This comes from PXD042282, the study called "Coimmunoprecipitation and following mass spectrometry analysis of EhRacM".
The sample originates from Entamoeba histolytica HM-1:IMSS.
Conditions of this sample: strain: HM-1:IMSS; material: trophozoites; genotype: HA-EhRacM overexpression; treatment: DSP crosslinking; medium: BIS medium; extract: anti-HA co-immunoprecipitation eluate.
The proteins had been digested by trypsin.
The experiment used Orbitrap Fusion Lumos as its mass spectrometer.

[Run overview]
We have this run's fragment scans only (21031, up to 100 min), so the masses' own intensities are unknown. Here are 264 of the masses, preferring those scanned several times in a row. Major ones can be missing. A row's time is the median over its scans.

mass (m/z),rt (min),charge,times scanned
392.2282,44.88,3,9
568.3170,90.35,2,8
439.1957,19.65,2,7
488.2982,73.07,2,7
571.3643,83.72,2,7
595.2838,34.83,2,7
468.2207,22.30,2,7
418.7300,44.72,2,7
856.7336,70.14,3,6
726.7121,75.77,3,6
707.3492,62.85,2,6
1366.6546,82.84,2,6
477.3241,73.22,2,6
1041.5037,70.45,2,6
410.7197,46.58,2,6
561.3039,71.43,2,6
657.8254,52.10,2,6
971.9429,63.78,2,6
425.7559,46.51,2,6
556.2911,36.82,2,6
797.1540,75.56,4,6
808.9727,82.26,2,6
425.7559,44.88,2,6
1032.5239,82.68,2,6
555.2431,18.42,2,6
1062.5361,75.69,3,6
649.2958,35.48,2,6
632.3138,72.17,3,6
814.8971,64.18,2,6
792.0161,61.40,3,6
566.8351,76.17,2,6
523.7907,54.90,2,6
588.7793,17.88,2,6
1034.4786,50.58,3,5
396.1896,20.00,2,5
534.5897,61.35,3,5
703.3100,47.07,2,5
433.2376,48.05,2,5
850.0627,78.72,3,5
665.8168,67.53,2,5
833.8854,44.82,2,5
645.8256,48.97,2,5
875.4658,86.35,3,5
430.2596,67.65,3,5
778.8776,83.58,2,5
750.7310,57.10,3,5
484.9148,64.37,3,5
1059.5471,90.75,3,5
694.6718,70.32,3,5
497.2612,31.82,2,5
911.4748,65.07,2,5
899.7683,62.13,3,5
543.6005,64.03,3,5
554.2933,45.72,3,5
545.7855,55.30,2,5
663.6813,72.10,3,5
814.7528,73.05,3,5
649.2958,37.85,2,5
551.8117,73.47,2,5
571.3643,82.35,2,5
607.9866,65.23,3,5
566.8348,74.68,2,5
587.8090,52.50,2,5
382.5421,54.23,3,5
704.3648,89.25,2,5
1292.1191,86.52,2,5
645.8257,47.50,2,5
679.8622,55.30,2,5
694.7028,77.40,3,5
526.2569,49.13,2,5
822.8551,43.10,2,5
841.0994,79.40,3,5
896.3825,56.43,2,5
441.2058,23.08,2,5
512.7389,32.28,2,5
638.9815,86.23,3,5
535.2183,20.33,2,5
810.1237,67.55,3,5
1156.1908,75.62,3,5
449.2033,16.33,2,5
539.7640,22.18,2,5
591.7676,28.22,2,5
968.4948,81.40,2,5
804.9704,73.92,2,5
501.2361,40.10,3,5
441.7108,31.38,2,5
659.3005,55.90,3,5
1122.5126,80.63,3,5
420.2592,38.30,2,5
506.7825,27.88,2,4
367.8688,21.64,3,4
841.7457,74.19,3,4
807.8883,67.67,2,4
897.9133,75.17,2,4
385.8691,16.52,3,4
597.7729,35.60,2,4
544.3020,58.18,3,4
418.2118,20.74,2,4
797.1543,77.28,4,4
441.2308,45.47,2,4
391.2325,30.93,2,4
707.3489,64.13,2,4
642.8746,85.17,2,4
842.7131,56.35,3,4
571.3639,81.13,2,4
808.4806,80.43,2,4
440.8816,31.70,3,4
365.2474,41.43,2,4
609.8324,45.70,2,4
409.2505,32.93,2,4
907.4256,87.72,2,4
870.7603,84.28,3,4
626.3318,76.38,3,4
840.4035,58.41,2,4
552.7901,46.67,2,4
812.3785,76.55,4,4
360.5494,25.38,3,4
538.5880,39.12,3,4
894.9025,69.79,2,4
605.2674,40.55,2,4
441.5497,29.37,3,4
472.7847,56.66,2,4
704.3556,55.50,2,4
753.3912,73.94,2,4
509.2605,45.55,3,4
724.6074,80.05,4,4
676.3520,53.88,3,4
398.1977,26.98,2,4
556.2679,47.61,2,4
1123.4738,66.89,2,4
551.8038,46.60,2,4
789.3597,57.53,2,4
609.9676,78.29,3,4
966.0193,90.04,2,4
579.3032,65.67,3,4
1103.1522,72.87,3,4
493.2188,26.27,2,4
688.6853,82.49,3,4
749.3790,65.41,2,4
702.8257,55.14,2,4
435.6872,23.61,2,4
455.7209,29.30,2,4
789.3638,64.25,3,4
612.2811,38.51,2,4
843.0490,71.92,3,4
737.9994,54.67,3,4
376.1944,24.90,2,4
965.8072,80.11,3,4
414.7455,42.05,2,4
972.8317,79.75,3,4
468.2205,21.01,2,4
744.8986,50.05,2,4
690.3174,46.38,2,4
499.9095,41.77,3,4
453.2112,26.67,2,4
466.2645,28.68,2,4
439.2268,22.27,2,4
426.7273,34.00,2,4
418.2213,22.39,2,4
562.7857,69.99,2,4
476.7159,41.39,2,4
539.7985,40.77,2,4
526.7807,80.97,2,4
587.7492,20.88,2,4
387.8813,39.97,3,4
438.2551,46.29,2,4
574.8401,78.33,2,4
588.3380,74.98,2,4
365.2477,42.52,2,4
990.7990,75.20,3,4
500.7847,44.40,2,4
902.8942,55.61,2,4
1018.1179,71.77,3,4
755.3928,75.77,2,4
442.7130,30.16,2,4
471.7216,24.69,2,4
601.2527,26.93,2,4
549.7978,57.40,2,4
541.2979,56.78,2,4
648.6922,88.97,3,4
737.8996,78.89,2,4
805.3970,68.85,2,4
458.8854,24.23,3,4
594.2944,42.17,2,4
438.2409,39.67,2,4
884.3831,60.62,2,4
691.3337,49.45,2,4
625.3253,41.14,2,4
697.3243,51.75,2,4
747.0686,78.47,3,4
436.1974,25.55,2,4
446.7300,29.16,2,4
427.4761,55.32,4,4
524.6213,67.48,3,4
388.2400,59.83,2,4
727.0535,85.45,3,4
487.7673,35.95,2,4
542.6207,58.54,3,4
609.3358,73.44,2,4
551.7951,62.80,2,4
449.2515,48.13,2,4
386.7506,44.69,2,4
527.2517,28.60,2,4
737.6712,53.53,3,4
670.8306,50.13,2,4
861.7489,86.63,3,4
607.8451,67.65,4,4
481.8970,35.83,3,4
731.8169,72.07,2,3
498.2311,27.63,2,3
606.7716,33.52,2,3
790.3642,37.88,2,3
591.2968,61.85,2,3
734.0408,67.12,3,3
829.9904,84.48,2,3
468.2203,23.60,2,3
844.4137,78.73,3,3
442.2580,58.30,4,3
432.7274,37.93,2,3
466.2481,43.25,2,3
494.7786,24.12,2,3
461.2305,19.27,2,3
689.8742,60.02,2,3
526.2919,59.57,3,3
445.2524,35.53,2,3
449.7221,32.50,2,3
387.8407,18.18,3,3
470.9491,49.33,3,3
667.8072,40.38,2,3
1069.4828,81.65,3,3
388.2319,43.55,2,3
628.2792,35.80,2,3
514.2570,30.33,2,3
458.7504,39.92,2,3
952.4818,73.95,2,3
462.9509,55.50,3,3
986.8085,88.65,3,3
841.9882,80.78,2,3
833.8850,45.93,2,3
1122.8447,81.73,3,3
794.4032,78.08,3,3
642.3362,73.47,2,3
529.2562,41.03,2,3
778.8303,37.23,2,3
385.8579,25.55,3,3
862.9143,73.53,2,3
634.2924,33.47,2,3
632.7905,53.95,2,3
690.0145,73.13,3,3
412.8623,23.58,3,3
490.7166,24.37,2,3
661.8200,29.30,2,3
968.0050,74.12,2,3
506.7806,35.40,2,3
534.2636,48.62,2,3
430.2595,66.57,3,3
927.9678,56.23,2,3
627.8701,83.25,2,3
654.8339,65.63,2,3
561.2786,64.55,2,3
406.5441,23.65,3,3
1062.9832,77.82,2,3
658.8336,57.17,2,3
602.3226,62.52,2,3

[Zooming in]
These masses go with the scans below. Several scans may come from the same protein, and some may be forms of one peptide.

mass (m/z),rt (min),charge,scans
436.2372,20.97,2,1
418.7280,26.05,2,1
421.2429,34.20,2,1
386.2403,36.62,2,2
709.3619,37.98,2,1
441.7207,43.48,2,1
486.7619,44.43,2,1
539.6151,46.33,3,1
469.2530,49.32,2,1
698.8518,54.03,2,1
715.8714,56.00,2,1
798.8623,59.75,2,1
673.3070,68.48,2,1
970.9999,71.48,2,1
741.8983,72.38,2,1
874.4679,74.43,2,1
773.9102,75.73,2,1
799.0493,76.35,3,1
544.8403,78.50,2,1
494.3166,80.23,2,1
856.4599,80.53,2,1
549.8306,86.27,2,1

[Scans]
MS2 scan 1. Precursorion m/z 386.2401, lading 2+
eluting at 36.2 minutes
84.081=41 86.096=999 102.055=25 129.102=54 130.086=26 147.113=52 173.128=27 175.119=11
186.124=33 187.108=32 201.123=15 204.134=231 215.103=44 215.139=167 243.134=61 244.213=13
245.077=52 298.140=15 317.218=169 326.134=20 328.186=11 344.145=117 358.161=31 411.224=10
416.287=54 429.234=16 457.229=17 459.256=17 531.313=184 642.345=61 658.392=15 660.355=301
Best hit: LNNIGIK (confidence 0.15) or LMPLLGK (confidence 0.10)
Different peptides fit this precursor.
Fragment matches, taking the likeliest candidate: 147.113 = y1 | 317.218 = y3 | 658.392 = y6 | 129.102 = y1-H2O | 130.086 = y1-NH3 | 84.081 = immonium K-NH3 | 86.096 = immonium L/I
Another precursor seems to contribute: IEDVIGK (2+, m/z 387.22): 204.134 = y2 | 243.134 = b2 | 358.161 = b3 | 416.287 = y4 | 457.229 = b4 | 531.313 = y5 | 660.355 = y6

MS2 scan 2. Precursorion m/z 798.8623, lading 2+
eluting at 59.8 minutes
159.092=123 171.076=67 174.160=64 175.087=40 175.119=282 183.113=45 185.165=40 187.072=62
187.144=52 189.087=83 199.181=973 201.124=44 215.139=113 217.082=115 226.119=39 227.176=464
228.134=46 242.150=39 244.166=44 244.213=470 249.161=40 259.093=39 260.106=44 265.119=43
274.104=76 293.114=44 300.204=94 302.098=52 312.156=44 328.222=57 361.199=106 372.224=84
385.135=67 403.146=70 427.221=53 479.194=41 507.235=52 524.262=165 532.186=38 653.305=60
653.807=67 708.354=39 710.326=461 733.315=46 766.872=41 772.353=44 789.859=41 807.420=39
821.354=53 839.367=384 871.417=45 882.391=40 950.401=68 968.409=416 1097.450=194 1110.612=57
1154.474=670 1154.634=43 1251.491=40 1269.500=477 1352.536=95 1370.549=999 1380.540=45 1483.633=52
Best hit: LLTDGEEEGEYWR (confidence 0.99)
Fragment matches: 175.119 = y1 | 361.199 = y2 | 524.262 = y3 | 653.305 = y4 | 710.326 = y5 | 839.367 = y6 | 968.409 = y7 | 1097.450 = y8 | 1154.474 = y9 | 1269.500 = y10 | 1370.549 = y11 | 1483.633 = y12 | 227.176 = b2 | 328.222 = b3 | 507.235 = y3-NH3 | 821.354 = y6-H2O | 950.401 = y7-H2O | 1251.491 = y10-H2O | 1352.536 = y11-H2O | 733.315 = y12-H2O++ | 199.181 = a2 | 789.859 = precursor-H2O++ | 187.072 = int. GE | 187.144 = int. LT-CO | 189.087 = int. TD-CO | 215.139 = int. LT | 217.082 = int. TD | 259.093 = int. EE | 265.119 = int. EY-CO | 274.104 = int. TDG | 293.114 = int. EY | 302.098 = int. DGE | 403.146 = int. TDGE | 479.194 = int. EYW | 159.092 = immonium W

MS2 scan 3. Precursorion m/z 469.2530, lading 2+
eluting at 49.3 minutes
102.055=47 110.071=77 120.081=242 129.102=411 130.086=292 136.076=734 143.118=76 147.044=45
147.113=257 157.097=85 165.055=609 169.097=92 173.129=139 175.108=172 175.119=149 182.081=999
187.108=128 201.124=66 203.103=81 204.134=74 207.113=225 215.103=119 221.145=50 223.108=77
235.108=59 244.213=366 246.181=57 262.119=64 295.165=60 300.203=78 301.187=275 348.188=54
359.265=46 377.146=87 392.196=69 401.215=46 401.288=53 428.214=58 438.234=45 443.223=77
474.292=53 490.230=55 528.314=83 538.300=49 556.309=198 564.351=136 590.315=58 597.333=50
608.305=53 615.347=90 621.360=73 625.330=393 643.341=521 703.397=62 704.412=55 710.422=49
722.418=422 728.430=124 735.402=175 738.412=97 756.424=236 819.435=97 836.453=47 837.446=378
Best hit: TTNFDLVK (confidence 0.99)
Fragment matches: 147.113 = y1 | 246.181 = y2 | 359.265 = y3 | 474.292 = y4 | 621.360 = y5 | 735.402 = y6 | 836.453 = y7 | 203.103 = b2 | 129.102 = y1-H2O | 130.086 = y1-NH3 | 175.108 = a2 | 120.081 = immonium F

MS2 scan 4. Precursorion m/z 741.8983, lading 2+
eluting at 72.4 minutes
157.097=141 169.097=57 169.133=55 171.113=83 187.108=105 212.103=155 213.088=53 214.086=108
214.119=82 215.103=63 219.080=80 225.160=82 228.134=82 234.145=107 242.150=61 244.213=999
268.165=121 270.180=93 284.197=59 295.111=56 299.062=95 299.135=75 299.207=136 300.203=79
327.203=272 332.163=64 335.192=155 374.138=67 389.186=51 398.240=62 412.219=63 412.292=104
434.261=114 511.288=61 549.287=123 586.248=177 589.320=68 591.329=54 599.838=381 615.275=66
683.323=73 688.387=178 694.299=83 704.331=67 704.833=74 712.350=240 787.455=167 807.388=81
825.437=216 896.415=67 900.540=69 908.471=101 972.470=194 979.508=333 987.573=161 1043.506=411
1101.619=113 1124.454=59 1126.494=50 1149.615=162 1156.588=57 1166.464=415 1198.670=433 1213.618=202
Best hit: GVLGIAM(ox)IYDVTSK (confidence 0.99)
Fragment matches: 234.145 = y2 | 335.192 = y3 | 434.261 = y4 | 549.287 = y5 | 712.350 = y6 | 825.437 = y7 | 972.470 = y8 | 1043.506 = y9 | 1156.588 = y10 | 1213.618 = y11 | 157.097 = b2 | 270.180 = b3 | 327.203 = b4 | 908.471 = y8-CH4SO | 979.508 = y9-CH4SO | 1149.615 = y11-CH4SO | 299.207 = a4 | 242.150 = int. GIA | 284.197 = int. LGI | 332.163 = int. IAM(ox) | 389.186 = int. GIAM(ox)

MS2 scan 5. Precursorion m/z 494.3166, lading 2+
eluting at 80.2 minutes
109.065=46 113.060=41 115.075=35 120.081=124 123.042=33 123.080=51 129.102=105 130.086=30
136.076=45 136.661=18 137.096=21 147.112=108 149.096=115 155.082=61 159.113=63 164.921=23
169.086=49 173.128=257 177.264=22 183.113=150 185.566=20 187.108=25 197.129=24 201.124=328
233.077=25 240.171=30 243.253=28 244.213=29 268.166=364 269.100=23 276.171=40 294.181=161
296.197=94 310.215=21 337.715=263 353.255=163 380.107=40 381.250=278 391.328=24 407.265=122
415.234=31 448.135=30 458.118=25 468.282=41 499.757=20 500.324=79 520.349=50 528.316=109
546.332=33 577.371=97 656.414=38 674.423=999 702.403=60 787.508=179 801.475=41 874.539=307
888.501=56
Best hit: ISLPGLLFK (confidence 0.99)
Fragment matches: 147.112 = y1 | 294.181 = y2 | 407.265 = y3 | 520.349 = y4 | 577.371 = y5 | 674.423 = y6 | 337.715 = y6++ | 787.508 = y7 | 874.539 = y8 | 201.124 = b2 | 468.282 = b5 | 129.102 = y1-H2O | 130.086 = y1-NH3 | 276.171 = y2-H2O | 183.113 = b2-H2O | 296.197 = b3-H2O | 173.128 = a2 | 155.082 = int. PG | 268.166 = int. LPG | 381.250 = int. LPGL | 528.316 = int. PGLLF | 120.081 = immonium F

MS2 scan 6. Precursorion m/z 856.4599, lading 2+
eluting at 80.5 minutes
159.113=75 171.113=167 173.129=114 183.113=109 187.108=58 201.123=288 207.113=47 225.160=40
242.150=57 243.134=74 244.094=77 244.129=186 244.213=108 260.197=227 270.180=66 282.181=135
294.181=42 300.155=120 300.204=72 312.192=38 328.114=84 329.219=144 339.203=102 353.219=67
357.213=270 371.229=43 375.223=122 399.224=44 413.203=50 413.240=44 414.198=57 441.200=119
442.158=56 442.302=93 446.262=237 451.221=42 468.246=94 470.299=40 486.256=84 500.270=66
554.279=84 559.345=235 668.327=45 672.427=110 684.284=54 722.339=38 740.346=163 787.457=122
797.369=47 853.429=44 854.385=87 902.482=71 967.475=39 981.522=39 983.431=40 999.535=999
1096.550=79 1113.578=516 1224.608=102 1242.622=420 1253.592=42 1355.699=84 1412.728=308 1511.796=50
Best hit: ISVGLENPDDIIADLK (confidence 0.99)
Fragment matches: 260.197 = y2 | 375.223 = y3 | 446.262 = y4 | 559.345 = y5 | 672.427 = y6 | 787.457 = y7 | 902.482 = y8 | 999.535 = y9 | 500.270 = y9++ | 1113.578 = y10 | 1242.622 = y11 | 1355.699 = y12 | 1412.728 = y13 | 1511.796 = y14 | 201.123 = b2 | 357.213 = b4 | 470.299 = b5 | 981.522 = y9-H2O | 1096.550 = y10-NH3 | 1224.608 = y11-H2O | 183.113 = b2-H2O | 282.181 = b3-H2O | 339.203 = b4-H2O | 173.129 = a2 | 329.219 = a4 | 442.302 = a5 | 159.113 = int. SV-CO | 171.113 = int. GL | 187.108 = int. SV | 243.134 = int. LE | 244.094 = int. EN | 244.129 = int. SVG | 270.180 = int. VGL | 300.155 = int. GLE | 328.114 = int. PDD | 399.224 = int. VGLE | 413.240 = int. DIIA | 414.198 = int. GLEN | 441.200 = int. PDDI | 442.158 = int. NPDD | 554.279 = int. PDDII

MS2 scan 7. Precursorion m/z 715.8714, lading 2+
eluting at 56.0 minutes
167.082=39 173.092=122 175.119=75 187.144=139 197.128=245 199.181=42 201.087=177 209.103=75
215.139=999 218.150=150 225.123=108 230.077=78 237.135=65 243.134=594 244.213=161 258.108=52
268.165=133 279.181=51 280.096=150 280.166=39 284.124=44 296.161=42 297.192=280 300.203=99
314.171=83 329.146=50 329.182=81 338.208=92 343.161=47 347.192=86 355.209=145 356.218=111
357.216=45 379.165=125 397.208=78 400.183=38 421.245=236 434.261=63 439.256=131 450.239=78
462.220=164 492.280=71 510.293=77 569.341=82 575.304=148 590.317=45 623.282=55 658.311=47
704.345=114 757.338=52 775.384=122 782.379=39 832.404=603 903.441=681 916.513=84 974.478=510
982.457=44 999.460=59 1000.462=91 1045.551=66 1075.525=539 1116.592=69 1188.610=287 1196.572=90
Best hit: EILTAAGAEIDEAK (confidence 0.99)
Fragment matches: 218.150 = y2 | 347.192 = y3 | 462.220 = y4 | 575.304 = y5 | 704.345 = y6 | 775.384 = y7 | 832.404 = y8 | 903.441 = y9 | 974.478 = y10 | 1075.525 = y11 | 1188.610 = y12 | 243.134 = b2 | 356.218 = b3 | 329.182 = y3-H2O | 225.123 = b2-H2O | 338.208 = b3-H2O | 439.256 = b4-H2O | 510.293 = b5-H2O | 215.139 = a2 | 173.092 = int. TA | 201.087 = int. AE | 258.108 = int. GAE | 296.161 = int. AEI-H2O | 314.171 = int. AEI | 329.146 = int. AGAE | 357.216 = int. LTAA

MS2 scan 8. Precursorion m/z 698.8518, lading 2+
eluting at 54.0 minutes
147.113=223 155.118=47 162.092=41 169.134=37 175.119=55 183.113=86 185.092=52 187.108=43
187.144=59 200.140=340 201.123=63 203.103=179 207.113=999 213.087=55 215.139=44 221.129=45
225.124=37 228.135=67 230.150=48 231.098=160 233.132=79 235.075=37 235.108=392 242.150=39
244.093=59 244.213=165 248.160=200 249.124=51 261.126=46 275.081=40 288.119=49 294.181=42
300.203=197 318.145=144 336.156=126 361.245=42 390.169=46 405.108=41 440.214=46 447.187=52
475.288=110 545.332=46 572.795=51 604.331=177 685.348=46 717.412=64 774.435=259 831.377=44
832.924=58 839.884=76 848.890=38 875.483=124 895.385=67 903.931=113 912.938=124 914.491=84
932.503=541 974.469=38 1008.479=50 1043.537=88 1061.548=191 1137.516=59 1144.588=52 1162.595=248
Best hit: SFTEGTGIENITK (confidence 0.99)
Fragment matches: 147.113 = y1 | 248.160 = y2 | 361.245 = y3 | 475.288 = y4 | 604.331 = y5 | 717.412 = y6 | 774.435 = y7 | 875.483 = y8 | 932.503 = y9 | 1061.548 = y10 | 1162.595 = y11 | 235.108 = b2 | 336.156 = b3 | 230.150 = y2-H2O | 914.491 = y9-H2O | 1043.537 = y10-H2O | 1144.588 = y11-H2O | 572.795 = y11-H2O++ | 318.145 = b3-H2O | 447.187 = b4-H2O | 207.113 = a2 | 187.144 = int. IT-CO | 200.140 = int. NI-CO | 203.103 = int. TE-CO | 213.087 = int. TE-H2O | 215.139 = int. IT | 221.129 = int. FT-CO | 228.135 = int. NI | 231.098 = int. TE | 244.093 = int. EN | 249.124 = int. FT | 288.119 = int. TEG

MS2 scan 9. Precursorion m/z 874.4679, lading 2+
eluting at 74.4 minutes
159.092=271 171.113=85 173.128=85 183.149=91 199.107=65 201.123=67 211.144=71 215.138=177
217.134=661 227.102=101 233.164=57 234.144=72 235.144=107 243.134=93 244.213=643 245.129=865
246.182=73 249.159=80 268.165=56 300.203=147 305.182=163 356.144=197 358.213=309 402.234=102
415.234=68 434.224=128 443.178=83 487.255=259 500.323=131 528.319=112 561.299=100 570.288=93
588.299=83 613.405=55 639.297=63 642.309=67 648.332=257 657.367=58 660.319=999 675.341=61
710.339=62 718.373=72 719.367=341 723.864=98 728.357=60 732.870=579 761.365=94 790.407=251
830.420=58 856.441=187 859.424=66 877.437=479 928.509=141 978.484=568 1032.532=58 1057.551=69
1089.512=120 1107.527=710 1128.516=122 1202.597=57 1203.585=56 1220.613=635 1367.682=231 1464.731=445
Best hit: LGIPFLETSAASNSNVK (confidence 0.99)
Fragment matches: 246.182 = y2 | 561.299 = y5 | 648.332 = y6 | 719.367 = y7 | 790.407 = y8 | 877.437 = y9 | 978.484 = y10 | 1107.527 = y11 | 1220.613 = y12 | 1367.682 = y13 | 1464.731 = y14 | 732.870 = y14++ | 171.113 = b2 | 528.319 = b5 | 859.424 = y9-H2O | 1089.512 = y11-H2O | 1202.597 = y12-H2O | 1203.585 = y12-NH3 | 675.341 = y13-H2O++ | 723.864 = y14-H2O++ | 500.323 = a5 | 183.149 = int. IP-CO | 211.144 = int. IP | 215.138 = int. LE-CO | 217.134 = int. PF-CO | 243.134 = int. LE | 245.129 = int. PF | 268.165 = int. GIP | 358.213 = int. IPF | 415.234 = int. GIPF | 487.255 = int. PFLE | 588.299 = int. PFLET

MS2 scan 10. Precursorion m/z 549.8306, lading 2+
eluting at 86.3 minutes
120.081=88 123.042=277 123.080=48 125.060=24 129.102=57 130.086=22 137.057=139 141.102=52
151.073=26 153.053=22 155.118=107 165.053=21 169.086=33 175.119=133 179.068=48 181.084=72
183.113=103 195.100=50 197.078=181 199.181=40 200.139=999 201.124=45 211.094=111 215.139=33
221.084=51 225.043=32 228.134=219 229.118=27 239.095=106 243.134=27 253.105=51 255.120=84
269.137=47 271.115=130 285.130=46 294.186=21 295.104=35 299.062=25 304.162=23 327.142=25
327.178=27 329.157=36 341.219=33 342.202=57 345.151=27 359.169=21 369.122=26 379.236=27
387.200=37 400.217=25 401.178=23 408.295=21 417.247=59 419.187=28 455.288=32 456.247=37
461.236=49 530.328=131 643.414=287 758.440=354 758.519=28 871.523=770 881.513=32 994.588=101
Best hit: NILDIILER (confidence 0.99)
Fragment matches: 175.119 = y1 | 304.162 = y2 | 417.247 = y3 | 530.328 = y4 | 643.414 = y5 | 758.440 = y6 | 871.523 = y7 | 228.134 = b2 | 341.219 = b3 | 456.247 = b4 | 400.217 = y3-NH3 | 200.139 = a2 | 201.124 = int. LD-CO | 215.139 = int. LE-CO | 229.118 = int. LD | 243.134 = int. LE | 342.202 = int. ILD | 455.288 = int. ILDI

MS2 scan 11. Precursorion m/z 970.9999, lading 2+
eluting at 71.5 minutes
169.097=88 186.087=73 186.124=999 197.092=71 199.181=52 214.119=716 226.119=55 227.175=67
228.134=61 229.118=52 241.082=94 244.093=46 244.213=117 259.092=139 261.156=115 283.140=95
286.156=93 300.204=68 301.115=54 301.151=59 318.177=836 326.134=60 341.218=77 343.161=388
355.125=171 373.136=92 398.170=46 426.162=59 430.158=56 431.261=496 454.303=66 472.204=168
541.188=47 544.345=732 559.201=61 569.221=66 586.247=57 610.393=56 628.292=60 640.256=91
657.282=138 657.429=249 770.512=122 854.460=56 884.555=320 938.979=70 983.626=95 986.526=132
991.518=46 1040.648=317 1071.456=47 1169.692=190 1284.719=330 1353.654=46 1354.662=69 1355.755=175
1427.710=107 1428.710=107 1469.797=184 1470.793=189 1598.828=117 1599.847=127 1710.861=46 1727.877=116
Best hit: NVEENADEGVNLILIGNK (confidence 0.99)
Fragment matches: 261.156 = y2 | 318.177 = y3 | 431.261 = y4 | 544.345 = y5 | 657.429 = y6 | 770.512 = y7 | 884.555 = y8 | 983.626 = y9 | 1040.648 = y10 | 1169.692 = y11 | 1284.719 = y12 | 1355.755 = y13 | 1469.797 = y14 | 1598.828 = y15 | 1727.877 = y16 | 214.119 = b2 | 343.161 = b3 | 472.204 = b4 | 586.247 = b5 | 657.282 = b6 | 301.151 = y3-NH3 | 1710.861 = y16-NH3 | 197.092 = b2-NH3 | 326.134 = b3-NH3 | 569.221 = b5-NH3 | 640.256 = b6-NH3 | 186.124 = a2 | 186.087 = int. NA | 199.181 = int. LI-CO | 227.175 = int. LI | 228.134 = int. NL | 229.118 = int. VE | 241.082 = int. EE-H2O | 244.093 = int. EN | 259.092 = int. EE | 301.115 = int. NAD | 341.218 = int. NLI | 355.125 = int. EEN-H2O | 373.136 = int. EEN | 430.158 = int. ENAD | 454.303 = int. NLIL | 1470.793 = y14 13C

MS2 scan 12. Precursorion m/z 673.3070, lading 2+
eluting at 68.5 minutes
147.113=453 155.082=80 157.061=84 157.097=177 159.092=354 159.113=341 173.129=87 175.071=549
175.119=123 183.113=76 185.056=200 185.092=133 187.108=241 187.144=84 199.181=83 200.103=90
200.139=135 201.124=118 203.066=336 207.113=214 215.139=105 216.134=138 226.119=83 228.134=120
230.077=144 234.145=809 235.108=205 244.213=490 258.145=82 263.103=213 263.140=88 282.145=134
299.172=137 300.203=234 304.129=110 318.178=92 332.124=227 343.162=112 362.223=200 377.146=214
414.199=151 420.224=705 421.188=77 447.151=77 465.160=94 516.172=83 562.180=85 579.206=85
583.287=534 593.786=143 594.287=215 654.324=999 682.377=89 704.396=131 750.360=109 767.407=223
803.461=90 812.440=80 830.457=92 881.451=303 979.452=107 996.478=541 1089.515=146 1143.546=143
Best hit: DSFDNIAYWSK (confidence 0.99)
Fragment matches: 147.113 = y1 | 234.145 = y2 | 420.224 = y3 | 583.287 = y4 | 654.324 = y5 | 767.407 = y6 | 881.451 = y7 | 996.478 = y8 | 1143.546 = y9 | 203.066 = b2 | 465.160 = b4 | 579.206 = b5 | 216.134 = y2-H2O | 979.452 = y8-NH3 | 185.056 = b2-H2O | 332.124 = b3-H2O | 447.151 = b4-H2O | 562.180 = b5-NH3 | 175.071 = a2 | 200.139 = int. NI-CO | 207.113 = int. SF-CO | 228.134 = int. NI | 230.077 = int. DN | 235.108 = int. SF | 263.103 = int. FD | 299.172 = int. NIA | 343.162 = int. DNI | 377.146 = int. FDN | 414.199 = int. DNIA | 421.188 = int. AYW | 159.092 = immonium W

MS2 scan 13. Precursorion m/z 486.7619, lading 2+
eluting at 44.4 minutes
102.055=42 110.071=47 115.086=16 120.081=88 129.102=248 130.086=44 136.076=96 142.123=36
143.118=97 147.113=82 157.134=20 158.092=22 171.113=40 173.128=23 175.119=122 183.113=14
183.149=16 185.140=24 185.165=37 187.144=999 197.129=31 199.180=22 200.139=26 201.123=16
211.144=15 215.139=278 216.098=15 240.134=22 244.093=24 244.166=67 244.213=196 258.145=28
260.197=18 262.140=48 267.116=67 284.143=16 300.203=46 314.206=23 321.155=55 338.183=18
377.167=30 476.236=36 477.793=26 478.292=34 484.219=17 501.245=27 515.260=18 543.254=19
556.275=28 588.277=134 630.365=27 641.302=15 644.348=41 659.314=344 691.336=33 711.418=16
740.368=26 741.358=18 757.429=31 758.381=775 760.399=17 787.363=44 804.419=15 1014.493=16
Best hit: TIVASYYR (confidence 0.99)
Fragment matches: 175.119 = y1 | 338.183 = y2 | 501.245 = y3 | 588.277 = y4 | 659.314 = y5 | 758.381 = y6 | 215.139 = b2 | 314.206 = b3 | 158.092 = y1-NH3 | 321.155 = y2-NH3 | 484.219 = y3-NH3 | 641.302 = y5-H2O | 740.368 = y6-H2O | 741.358 = y6-NH3 | 197.129 = b2-H2O | 187.144 = a2 | 143.118 = int. VA-CO | 171.113 = int. VA | 240.134 = int. VAS-H2O | 258.145 = int. VAS | 136.076 = immonium Y

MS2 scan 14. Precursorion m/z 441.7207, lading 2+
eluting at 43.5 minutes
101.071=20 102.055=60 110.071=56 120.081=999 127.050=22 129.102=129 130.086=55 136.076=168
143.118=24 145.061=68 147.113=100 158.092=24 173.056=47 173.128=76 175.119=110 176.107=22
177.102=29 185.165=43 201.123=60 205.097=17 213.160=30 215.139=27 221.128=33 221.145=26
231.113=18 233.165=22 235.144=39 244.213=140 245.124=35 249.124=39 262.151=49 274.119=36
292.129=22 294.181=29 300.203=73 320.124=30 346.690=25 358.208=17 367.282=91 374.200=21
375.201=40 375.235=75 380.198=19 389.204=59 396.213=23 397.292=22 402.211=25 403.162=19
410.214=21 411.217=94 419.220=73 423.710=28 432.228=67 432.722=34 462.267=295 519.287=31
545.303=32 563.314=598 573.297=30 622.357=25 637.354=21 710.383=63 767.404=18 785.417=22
Best hit: DGFTSLSR (confidence 0.99)
Fragment matches: 175.119 = y1 | 262.151 = y2 | 375.235 = y3 | 462.267 = y4 | 563.314 = y5 | 710.383 = y6 | 767.404 = y7 | 173.056 = b2 | 320.124 = b3 | 158.092 = y1-NH3 | 245.124 = y2-NH3 | 358.208 = y3-NH3 | 545.303 = y5-H2O | 346.690 = y6-H2O++ | 375.201 = y7-H2O++ | 403.162 = b4-H2O | 145.061 = a2 | 292.129 = a3 | 173.128 = int. SL-CO | 177.102 = int. GF-CO | 201.123 = int. SL | 205.097 = int. GF | 221.128 = int. FT-CO | 231.113 = int. FT-H2O | 249.124 = int. FT | 389.204 = int. TSLS | 120.081 = immonium F

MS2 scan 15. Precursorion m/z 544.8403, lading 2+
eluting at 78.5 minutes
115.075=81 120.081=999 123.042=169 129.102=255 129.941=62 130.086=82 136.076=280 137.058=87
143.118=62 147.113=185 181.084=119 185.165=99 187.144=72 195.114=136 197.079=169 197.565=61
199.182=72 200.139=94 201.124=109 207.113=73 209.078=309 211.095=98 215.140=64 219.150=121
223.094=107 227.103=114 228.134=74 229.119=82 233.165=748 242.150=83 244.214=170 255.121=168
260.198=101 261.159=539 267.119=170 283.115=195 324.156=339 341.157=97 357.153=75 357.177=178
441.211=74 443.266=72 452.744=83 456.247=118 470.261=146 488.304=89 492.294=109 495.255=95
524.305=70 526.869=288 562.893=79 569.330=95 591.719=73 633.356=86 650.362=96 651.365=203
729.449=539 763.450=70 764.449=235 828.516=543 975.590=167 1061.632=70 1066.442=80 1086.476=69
Best hit: IFVGALDILK (confidence 0.95)
Fragment matches: 147.113 = y1 | 260.198 = y2 | 488.304 = y4 | 729.449 = y7 | 828.516 = y8 | 975.590 = y9 | 261.159 = b2 | 129.102 = y1-H2O | 130.086 = y1-NH3 | 233.165 = a2 | 228.134 = int. VGA | 242.150 = int. GAL | 357.177 = int. GALD | 120.081 = immonium F

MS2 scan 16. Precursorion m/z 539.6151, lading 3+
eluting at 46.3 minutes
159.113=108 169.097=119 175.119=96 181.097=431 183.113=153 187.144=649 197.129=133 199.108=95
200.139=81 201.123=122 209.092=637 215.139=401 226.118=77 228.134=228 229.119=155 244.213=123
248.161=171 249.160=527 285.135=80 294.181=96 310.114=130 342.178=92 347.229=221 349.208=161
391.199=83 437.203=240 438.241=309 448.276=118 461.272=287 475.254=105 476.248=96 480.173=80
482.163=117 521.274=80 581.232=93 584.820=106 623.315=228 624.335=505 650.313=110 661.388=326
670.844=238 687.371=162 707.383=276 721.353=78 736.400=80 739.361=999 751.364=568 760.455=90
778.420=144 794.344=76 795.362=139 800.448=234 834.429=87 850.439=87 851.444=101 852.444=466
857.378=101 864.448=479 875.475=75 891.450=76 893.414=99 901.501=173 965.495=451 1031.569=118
Best hit: YIN(deam)GHGDVVGGVVTTK (confidence 0.85)
Fragment matches: 248.161 = y2 | 349.208 = y3 | 448.276 = y4 | 661.388 = y7 | 760.455 = y8 | 1031.569 = y11 | 584.820 = y12++ | 670.844 = y14++ | 857.378 = b8 | 249.160 = a2

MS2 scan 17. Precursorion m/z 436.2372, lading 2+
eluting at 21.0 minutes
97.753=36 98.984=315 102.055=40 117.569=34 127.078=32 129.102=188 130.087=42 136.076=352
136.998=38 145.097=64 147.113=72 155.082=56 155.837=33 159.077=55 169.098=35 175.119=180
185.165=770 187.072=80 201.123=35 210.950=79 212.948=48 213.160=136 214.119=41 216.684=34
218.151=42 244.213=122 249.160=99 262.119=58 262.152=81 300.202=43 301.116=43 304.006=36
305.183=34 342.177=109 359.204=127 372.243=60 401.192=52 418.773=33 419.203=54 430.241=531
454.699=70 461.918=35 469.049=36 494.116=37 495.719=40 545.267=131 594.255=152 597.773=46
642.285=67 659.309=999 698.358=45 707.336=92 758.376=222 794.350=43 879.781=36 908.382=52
Best hit: IVNDAPSR (confidence 0.99)
Fragment matches: 175.119 = y1 | 262.152 = y2 | 359.204 = y3 | 430.241 = y4 | 545.267 = y5 | 659.309 = y6 | 758.376 = y7 | 213.160 = b2 | 342.177 = y3-NH3 | 642.285 = y6-NH3 | 185.165 = a2 | 159.077 = int. DA-CO | 169.098 = int. AP | 187.072 = int. DA | 214.119 = int. VN | 301.116 = int. NDA

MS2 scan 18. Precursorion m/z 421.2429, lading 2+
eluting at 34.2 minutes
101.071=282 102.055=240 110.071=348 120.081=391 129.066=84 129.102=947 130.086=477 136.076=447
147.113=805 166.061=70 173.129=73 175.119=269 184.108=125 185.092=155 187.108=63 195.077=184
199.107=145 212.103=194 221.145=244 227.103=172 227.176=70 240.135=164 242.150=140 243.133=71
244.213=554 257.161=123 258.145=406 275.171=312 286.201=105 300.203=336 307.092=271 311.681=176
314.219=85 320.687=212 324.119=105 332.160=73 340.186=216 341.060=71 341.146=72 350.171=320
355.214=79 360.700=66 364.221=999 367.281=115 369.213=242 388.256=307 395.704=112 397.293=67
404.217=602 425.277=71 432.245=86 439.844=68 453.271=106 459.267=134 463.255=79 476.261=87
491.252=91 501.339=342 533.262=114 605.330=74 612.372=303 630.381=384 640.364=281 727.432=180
Best hit: NPELLQK (confidence 0.99)
Fragment matches: 147.113 = y1 | 275.171 = y2 | 388.256 = y3 | 501.339 = y4 | 630.381 = y5 | 727.432 = y6 | 364.221 = y6++ | 212.103 = b2 | 341.146 = b3 | 129.102 = y1-H2O | 130.086 = y1-NH3 | 257.161 = y2-H2O | 258.145 = y2-NH3 | 612.372 = y5-H2O | 355.214 = y6-H2O++ | 195.077 = b2-NH3 | 324.119 = b3-NH3 | 184.108 = a2 | 340.186 = int. PEL | 453.271 = int. PELL | 101.071 = immonium Q | 102.055 = immonium E

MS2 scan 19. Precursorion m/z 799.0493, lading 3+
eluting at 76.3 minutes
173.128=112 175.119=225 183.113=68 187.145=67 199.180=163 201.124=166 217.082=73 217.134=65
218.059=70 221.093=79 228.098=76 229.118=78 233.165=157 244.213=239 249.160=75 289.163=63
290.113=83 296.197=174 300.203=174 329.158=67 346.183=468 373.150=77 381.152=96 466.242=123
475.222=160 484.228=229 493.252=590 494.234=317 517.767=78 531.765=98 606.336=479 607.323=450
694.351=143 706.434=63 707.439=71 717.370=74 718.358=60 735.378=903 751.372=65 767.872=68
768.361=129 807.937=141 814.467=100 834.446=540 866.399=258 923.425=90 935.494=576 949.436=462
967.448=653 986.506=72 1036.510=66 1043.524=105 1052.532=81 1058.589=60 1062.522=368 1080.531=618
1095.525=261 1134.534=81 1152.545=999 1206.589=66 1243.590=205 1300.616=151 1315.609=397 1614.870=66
Best hit: AGDHLISGDTLYGC(cam)TVELFGNR (confidence 0.99)
Fragment matches: 175.119 = y1 | 289.163 = y2 | 346.183 = y3 | 493.252 = y4 | 606.336 = y5 | 735.378 = y6 | 834.446 = y7 | 935.494 = y8 | 1095.525 = y9 | 1152.545 = y10 | 1315.609 = y11 | 381.152 = b4 | 494.234 = b5 | 607.323 = b6 | 694.351 = b7 | 751.372 = b8 | 866.399 = b9 | 967.448 = b10 | 484.228 = b10++ | 1080.531 = b11 | 1243.590 = b12 | 1300.616 = b13 | 329.158 = y3-NH3 | 717.370 = y6-H2O | 718.358 = y6-NH3 | 1134.534 = y10-H2O | 949.436 = b10-H2O | 475.222 = b10-H2O++ | 1062.522 = b11-H2O | 531.765 = b11-H2O++ | 466.242 = a5 | 1052.532 = a11 | 173.128 = int. IS-CO | 183.113 = int. IS-H2O | 201.124 = int. IS | 217.082 = int. DT | 218.059 = int. GC(cam) | 221.093 = int. YG | 229.118 = int. VE

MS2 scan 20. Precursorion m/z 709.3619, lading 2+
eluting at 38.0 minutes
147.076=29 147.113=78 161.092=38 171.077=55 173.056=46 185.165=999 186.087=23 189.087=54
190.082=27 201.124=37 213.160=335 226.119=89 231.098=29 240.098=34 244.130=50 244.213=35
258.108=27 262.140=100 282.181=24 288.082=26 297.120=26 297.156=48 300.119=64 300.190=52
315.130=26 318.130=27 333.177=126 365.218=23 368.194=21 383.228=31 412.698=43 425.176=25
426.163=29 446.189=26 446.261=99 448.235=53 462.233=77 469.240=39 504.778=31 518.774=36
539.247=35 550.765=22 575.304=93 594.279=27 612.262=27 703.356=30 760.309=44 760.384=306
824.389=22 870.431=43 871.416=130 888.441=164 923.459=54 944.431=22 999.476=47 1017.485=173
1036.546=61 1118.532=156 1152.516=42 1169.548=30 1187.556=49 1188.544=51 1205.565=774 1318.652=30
Best hit: VISTEQGQELADK (confidence 0.99)
Fragment matches: 147.113 = y1 | 262.140 = y2 | 333.177 = y3 | 446.261 = y4 | 575.304 = y5 | 703.356 = y6 | 760.384 = y7 | 888.441 = y8 | 1017.485 = y9 | 1118.532 = y10 | 1205.565 = y11 | 1318.652 = y12 | 213.160 = b2 | 300.190 = b3 | 244.130 = y2-H2O | 870.431 = y8-H2O | 871.416 = y8-NH3 | 999.476 = y9-H2O | 550.765 = y10-H2O++ | 1187.556 = y11-H2O | 1188.544 = y11-NH3 | 594.279 = y11-H2O++ | 282.181 = b3-H2O | 383.228 = b4-H2O | 185.165 = a2 | 161.092 = int. ST-CO | 171.077 = int. ST-H2O | 186.087 = int. QG | 189.087 = int. ST | 201.124 = int. IS | 231.098 = int. TE | 240.098 = int. EQ-H2O | 258.108 = int. EQ | 297.120 = int. EQG-H2O | 300.119 = int. STE-H2O | 315.130 = int. EQG | 318.130 = int. STE | 446.189 = int. STEQ

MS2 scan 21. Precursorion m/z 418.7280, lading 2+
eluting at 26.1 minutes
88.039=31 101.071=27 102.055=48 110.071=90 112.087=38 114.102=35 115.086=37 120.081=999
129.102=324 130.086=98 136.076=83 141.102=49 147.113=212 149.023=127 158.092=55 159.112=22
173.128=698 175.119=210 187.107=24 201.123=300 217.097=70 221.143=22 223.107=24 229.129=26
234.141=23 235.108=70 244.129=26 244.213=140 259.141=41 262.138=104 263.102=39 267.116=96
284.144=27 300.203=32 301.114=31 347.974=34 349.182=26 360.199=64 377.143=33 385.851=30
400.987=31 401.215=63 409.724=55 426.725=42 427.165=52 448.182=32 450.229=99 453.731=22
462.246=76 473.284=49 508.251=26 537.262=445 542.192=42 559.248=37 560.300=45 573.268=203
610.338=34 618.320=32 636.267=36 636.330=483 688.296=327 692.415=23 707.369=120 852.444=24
Best hit: SLVSTSSR (confidence 0.99)
Fragment matches: 175.119 = y1 | 349.182 = y3 | 450.229 = y4 | 537.262 = y5 | 636.330 = y6 | 201.123 = b2 | 158.092 = y1-NH3 | 618.320 = y6-H2O | 173.128 = a2 | 409.724 = precursor-H2O++ | 112.087 = immonium R-NH3

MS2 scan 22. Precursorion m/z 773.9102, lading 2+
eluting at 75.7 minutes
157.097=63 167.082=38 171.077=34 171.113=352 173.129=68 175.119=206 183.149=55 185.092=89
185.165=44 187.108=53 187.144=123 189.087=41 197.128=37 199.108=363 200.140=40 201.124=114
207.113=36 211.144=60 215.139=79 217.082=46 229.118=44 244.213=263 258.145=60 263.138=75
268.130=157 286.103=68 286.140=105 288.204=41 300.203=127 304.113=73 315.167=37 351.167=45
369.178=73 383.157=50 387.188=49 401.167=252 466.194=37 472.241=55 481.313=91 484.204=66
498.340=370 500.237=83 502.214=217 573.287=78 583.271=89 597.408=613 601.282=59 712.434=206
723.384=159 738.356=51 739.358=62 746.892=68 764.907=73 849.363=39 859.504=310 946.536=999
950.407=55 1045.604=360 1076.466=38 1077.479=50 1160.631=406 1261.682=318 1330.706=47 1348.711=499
Best hit: TPSTDVSFDVPLLR (confidence 0.99)
Fragment matches: 175.119 = y1 | 288.204 = y2 | 498.340 = y4 | 597.408 = y5 | 712.434 = y6 | 859.504 = y7 | 946.536 = y8 | 1045.604 = y9 | 1160.631 = y10 | 1261.682 = y11 | 1348.711 = y12 | 723.384 = y13++ | 199.108 = b2 | 286.140 = b3 | 387.188 = b4 | 502.214 = b5 | 601.282 = b6 | 950.407 = b9 | 481.313 = y4-NH3 | 1330.706 = y12-H2O | 268.130 = b3-H2O | 369.178 = b4-H2O | 484.204 = b5-H2O | 583.271 = b6-H2O | 171.113 = a2 | 258.145 = a3 | 573.287 = a6 | 764.907 = precursor-H2O++ | 157.097 = int. PS-CO | 167.082 = int. PS-H2O | 171.077 = int. ST-H2O | 183.149 = int. PL-CO | 185.092 = int. PS | 187.108 = int. VS | 189.087 = int. ST | 197.128 = int. VP | 211.144 = int. PL | 217.082 = int. TD | 286.103 = int. STD-H2O | 304.113 = int. STD | 401.167 = int. PSTD | 500.237 = int. PSTDV

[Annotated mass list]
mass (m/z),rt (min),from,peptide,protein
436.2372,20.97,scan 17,IVNDAPSR,PH domain-containing protein (B1N2U3)
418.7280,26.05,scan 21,SLVSTSSR,PH domain-containing protein (B1N2U3)
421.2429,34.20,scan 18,NPELLQK,Methionine gamma-lyase (A0A8U0WPT3)
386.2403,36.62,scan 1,LNNIGIK (only a guess),"PH domain-containing protein (B1N2U3), if the peptide is right"
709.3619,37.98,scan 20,VISTEQGQELADK,Rab family GTPase (A0A8U0WQ04)
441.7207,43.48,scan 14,DGFTSLSR,SH3 domain-containing protein (B1N4I1)
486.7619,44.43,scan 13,TIVASYYR,Rab family GTPase (A0A8U0WQ04)
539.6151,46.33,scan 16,YIN(deam)GHGDVVGGVVTTK,Methionine gamma-lyase (A0A8U0WPT3)
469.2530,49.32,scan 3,TTNFDLVK,PH domain-containing protein (B1N2U3)
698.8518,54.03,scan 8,SFTEGTGIENITK,PH domain-containing protein (B1N2U3)
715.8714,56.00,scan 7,EILTAAGAEIDEAK,"60S acidic ribosomal protein P2, putative (C4LVQ0)"
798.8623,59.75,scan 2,LLTDGEEEGEYWR,SH3 domain-containing protein (B1N4I1)
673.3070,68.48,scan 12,DSFDNIAYWSK,Rab family GTPase (A0A8U0WQ04)
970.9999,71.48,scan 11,NVEENADEGVNLILIGNK,Rab family GTPase (A0A8U0WQ04)
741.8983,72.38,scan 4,GVLGIAM(ox)IYDVTSK,Rab family GTPase (A0A8U0WQ04)
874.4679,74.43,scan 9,LGIPFLETSAASNSNVK,Rab family GTPase (A0A8U0WQ04)
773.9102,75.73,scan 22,TPSTDVSFDVPLLR,SH3 domain-containing protein (B1N4I1)
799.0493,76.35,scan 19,AGDHLISGDTLYGC(cam)TVELFGNR,Methionine gamma-lyase (A0A8U0WPT3)
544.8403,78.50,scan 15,IFVGALDILK,"Vacuolar protein sorting 35, putative (C4M8Z4)"
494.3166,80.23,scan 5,ISLPGLLFK,"Vacuolar protein sorting 35, putative (C4M8Z4)"
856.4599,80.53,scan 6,ISVGLENPDDIIADLK,Methionine gamma-lyase (A0A8U0WPT3)
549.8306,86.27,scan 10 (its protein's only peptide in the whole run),NILDIILER,Uncharacterized protein (C4M5Q3) (rests on one peptide)

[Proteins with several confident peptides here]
- Scans 2, 14 and 22: 3 peptides of SH3 domain-containing protein (EHI_055350, B1N4I1). These scans cover residues 7-20 and 100-120 of its 208 residues.
- Scans 3, 8, 17 and 21: 4 peptides of PH domain-containing protein (EHI_127250, B1N2U3). These scans cover residues 138-150, 339-346, 354-361 and 441-448 of its 590 residues. Scan 1 may belong here too.
- Scans 4, 9, 11, 12, 13 and 20: 6 peptides of Rab family GTPase (EHI_127380, A0A8U0WQ04). These scans cover residues 77-127 and 135-164 of its 207 residues.
- Scans 5 and 15: 2 peptides of Vacuolar protein sorting 35, putative (EHI_086580, C4M8Z4). These scans cover residues 503-511 and 522-531 of its 706 residues.
- Scans 6, 16, 18 and 19: 4 peptides of Methionine gamma-lyase (EHI_142250, A0A8U0WPT3). These scans cover residues 100-121, 209-231 and 371-386 of its 392 residues.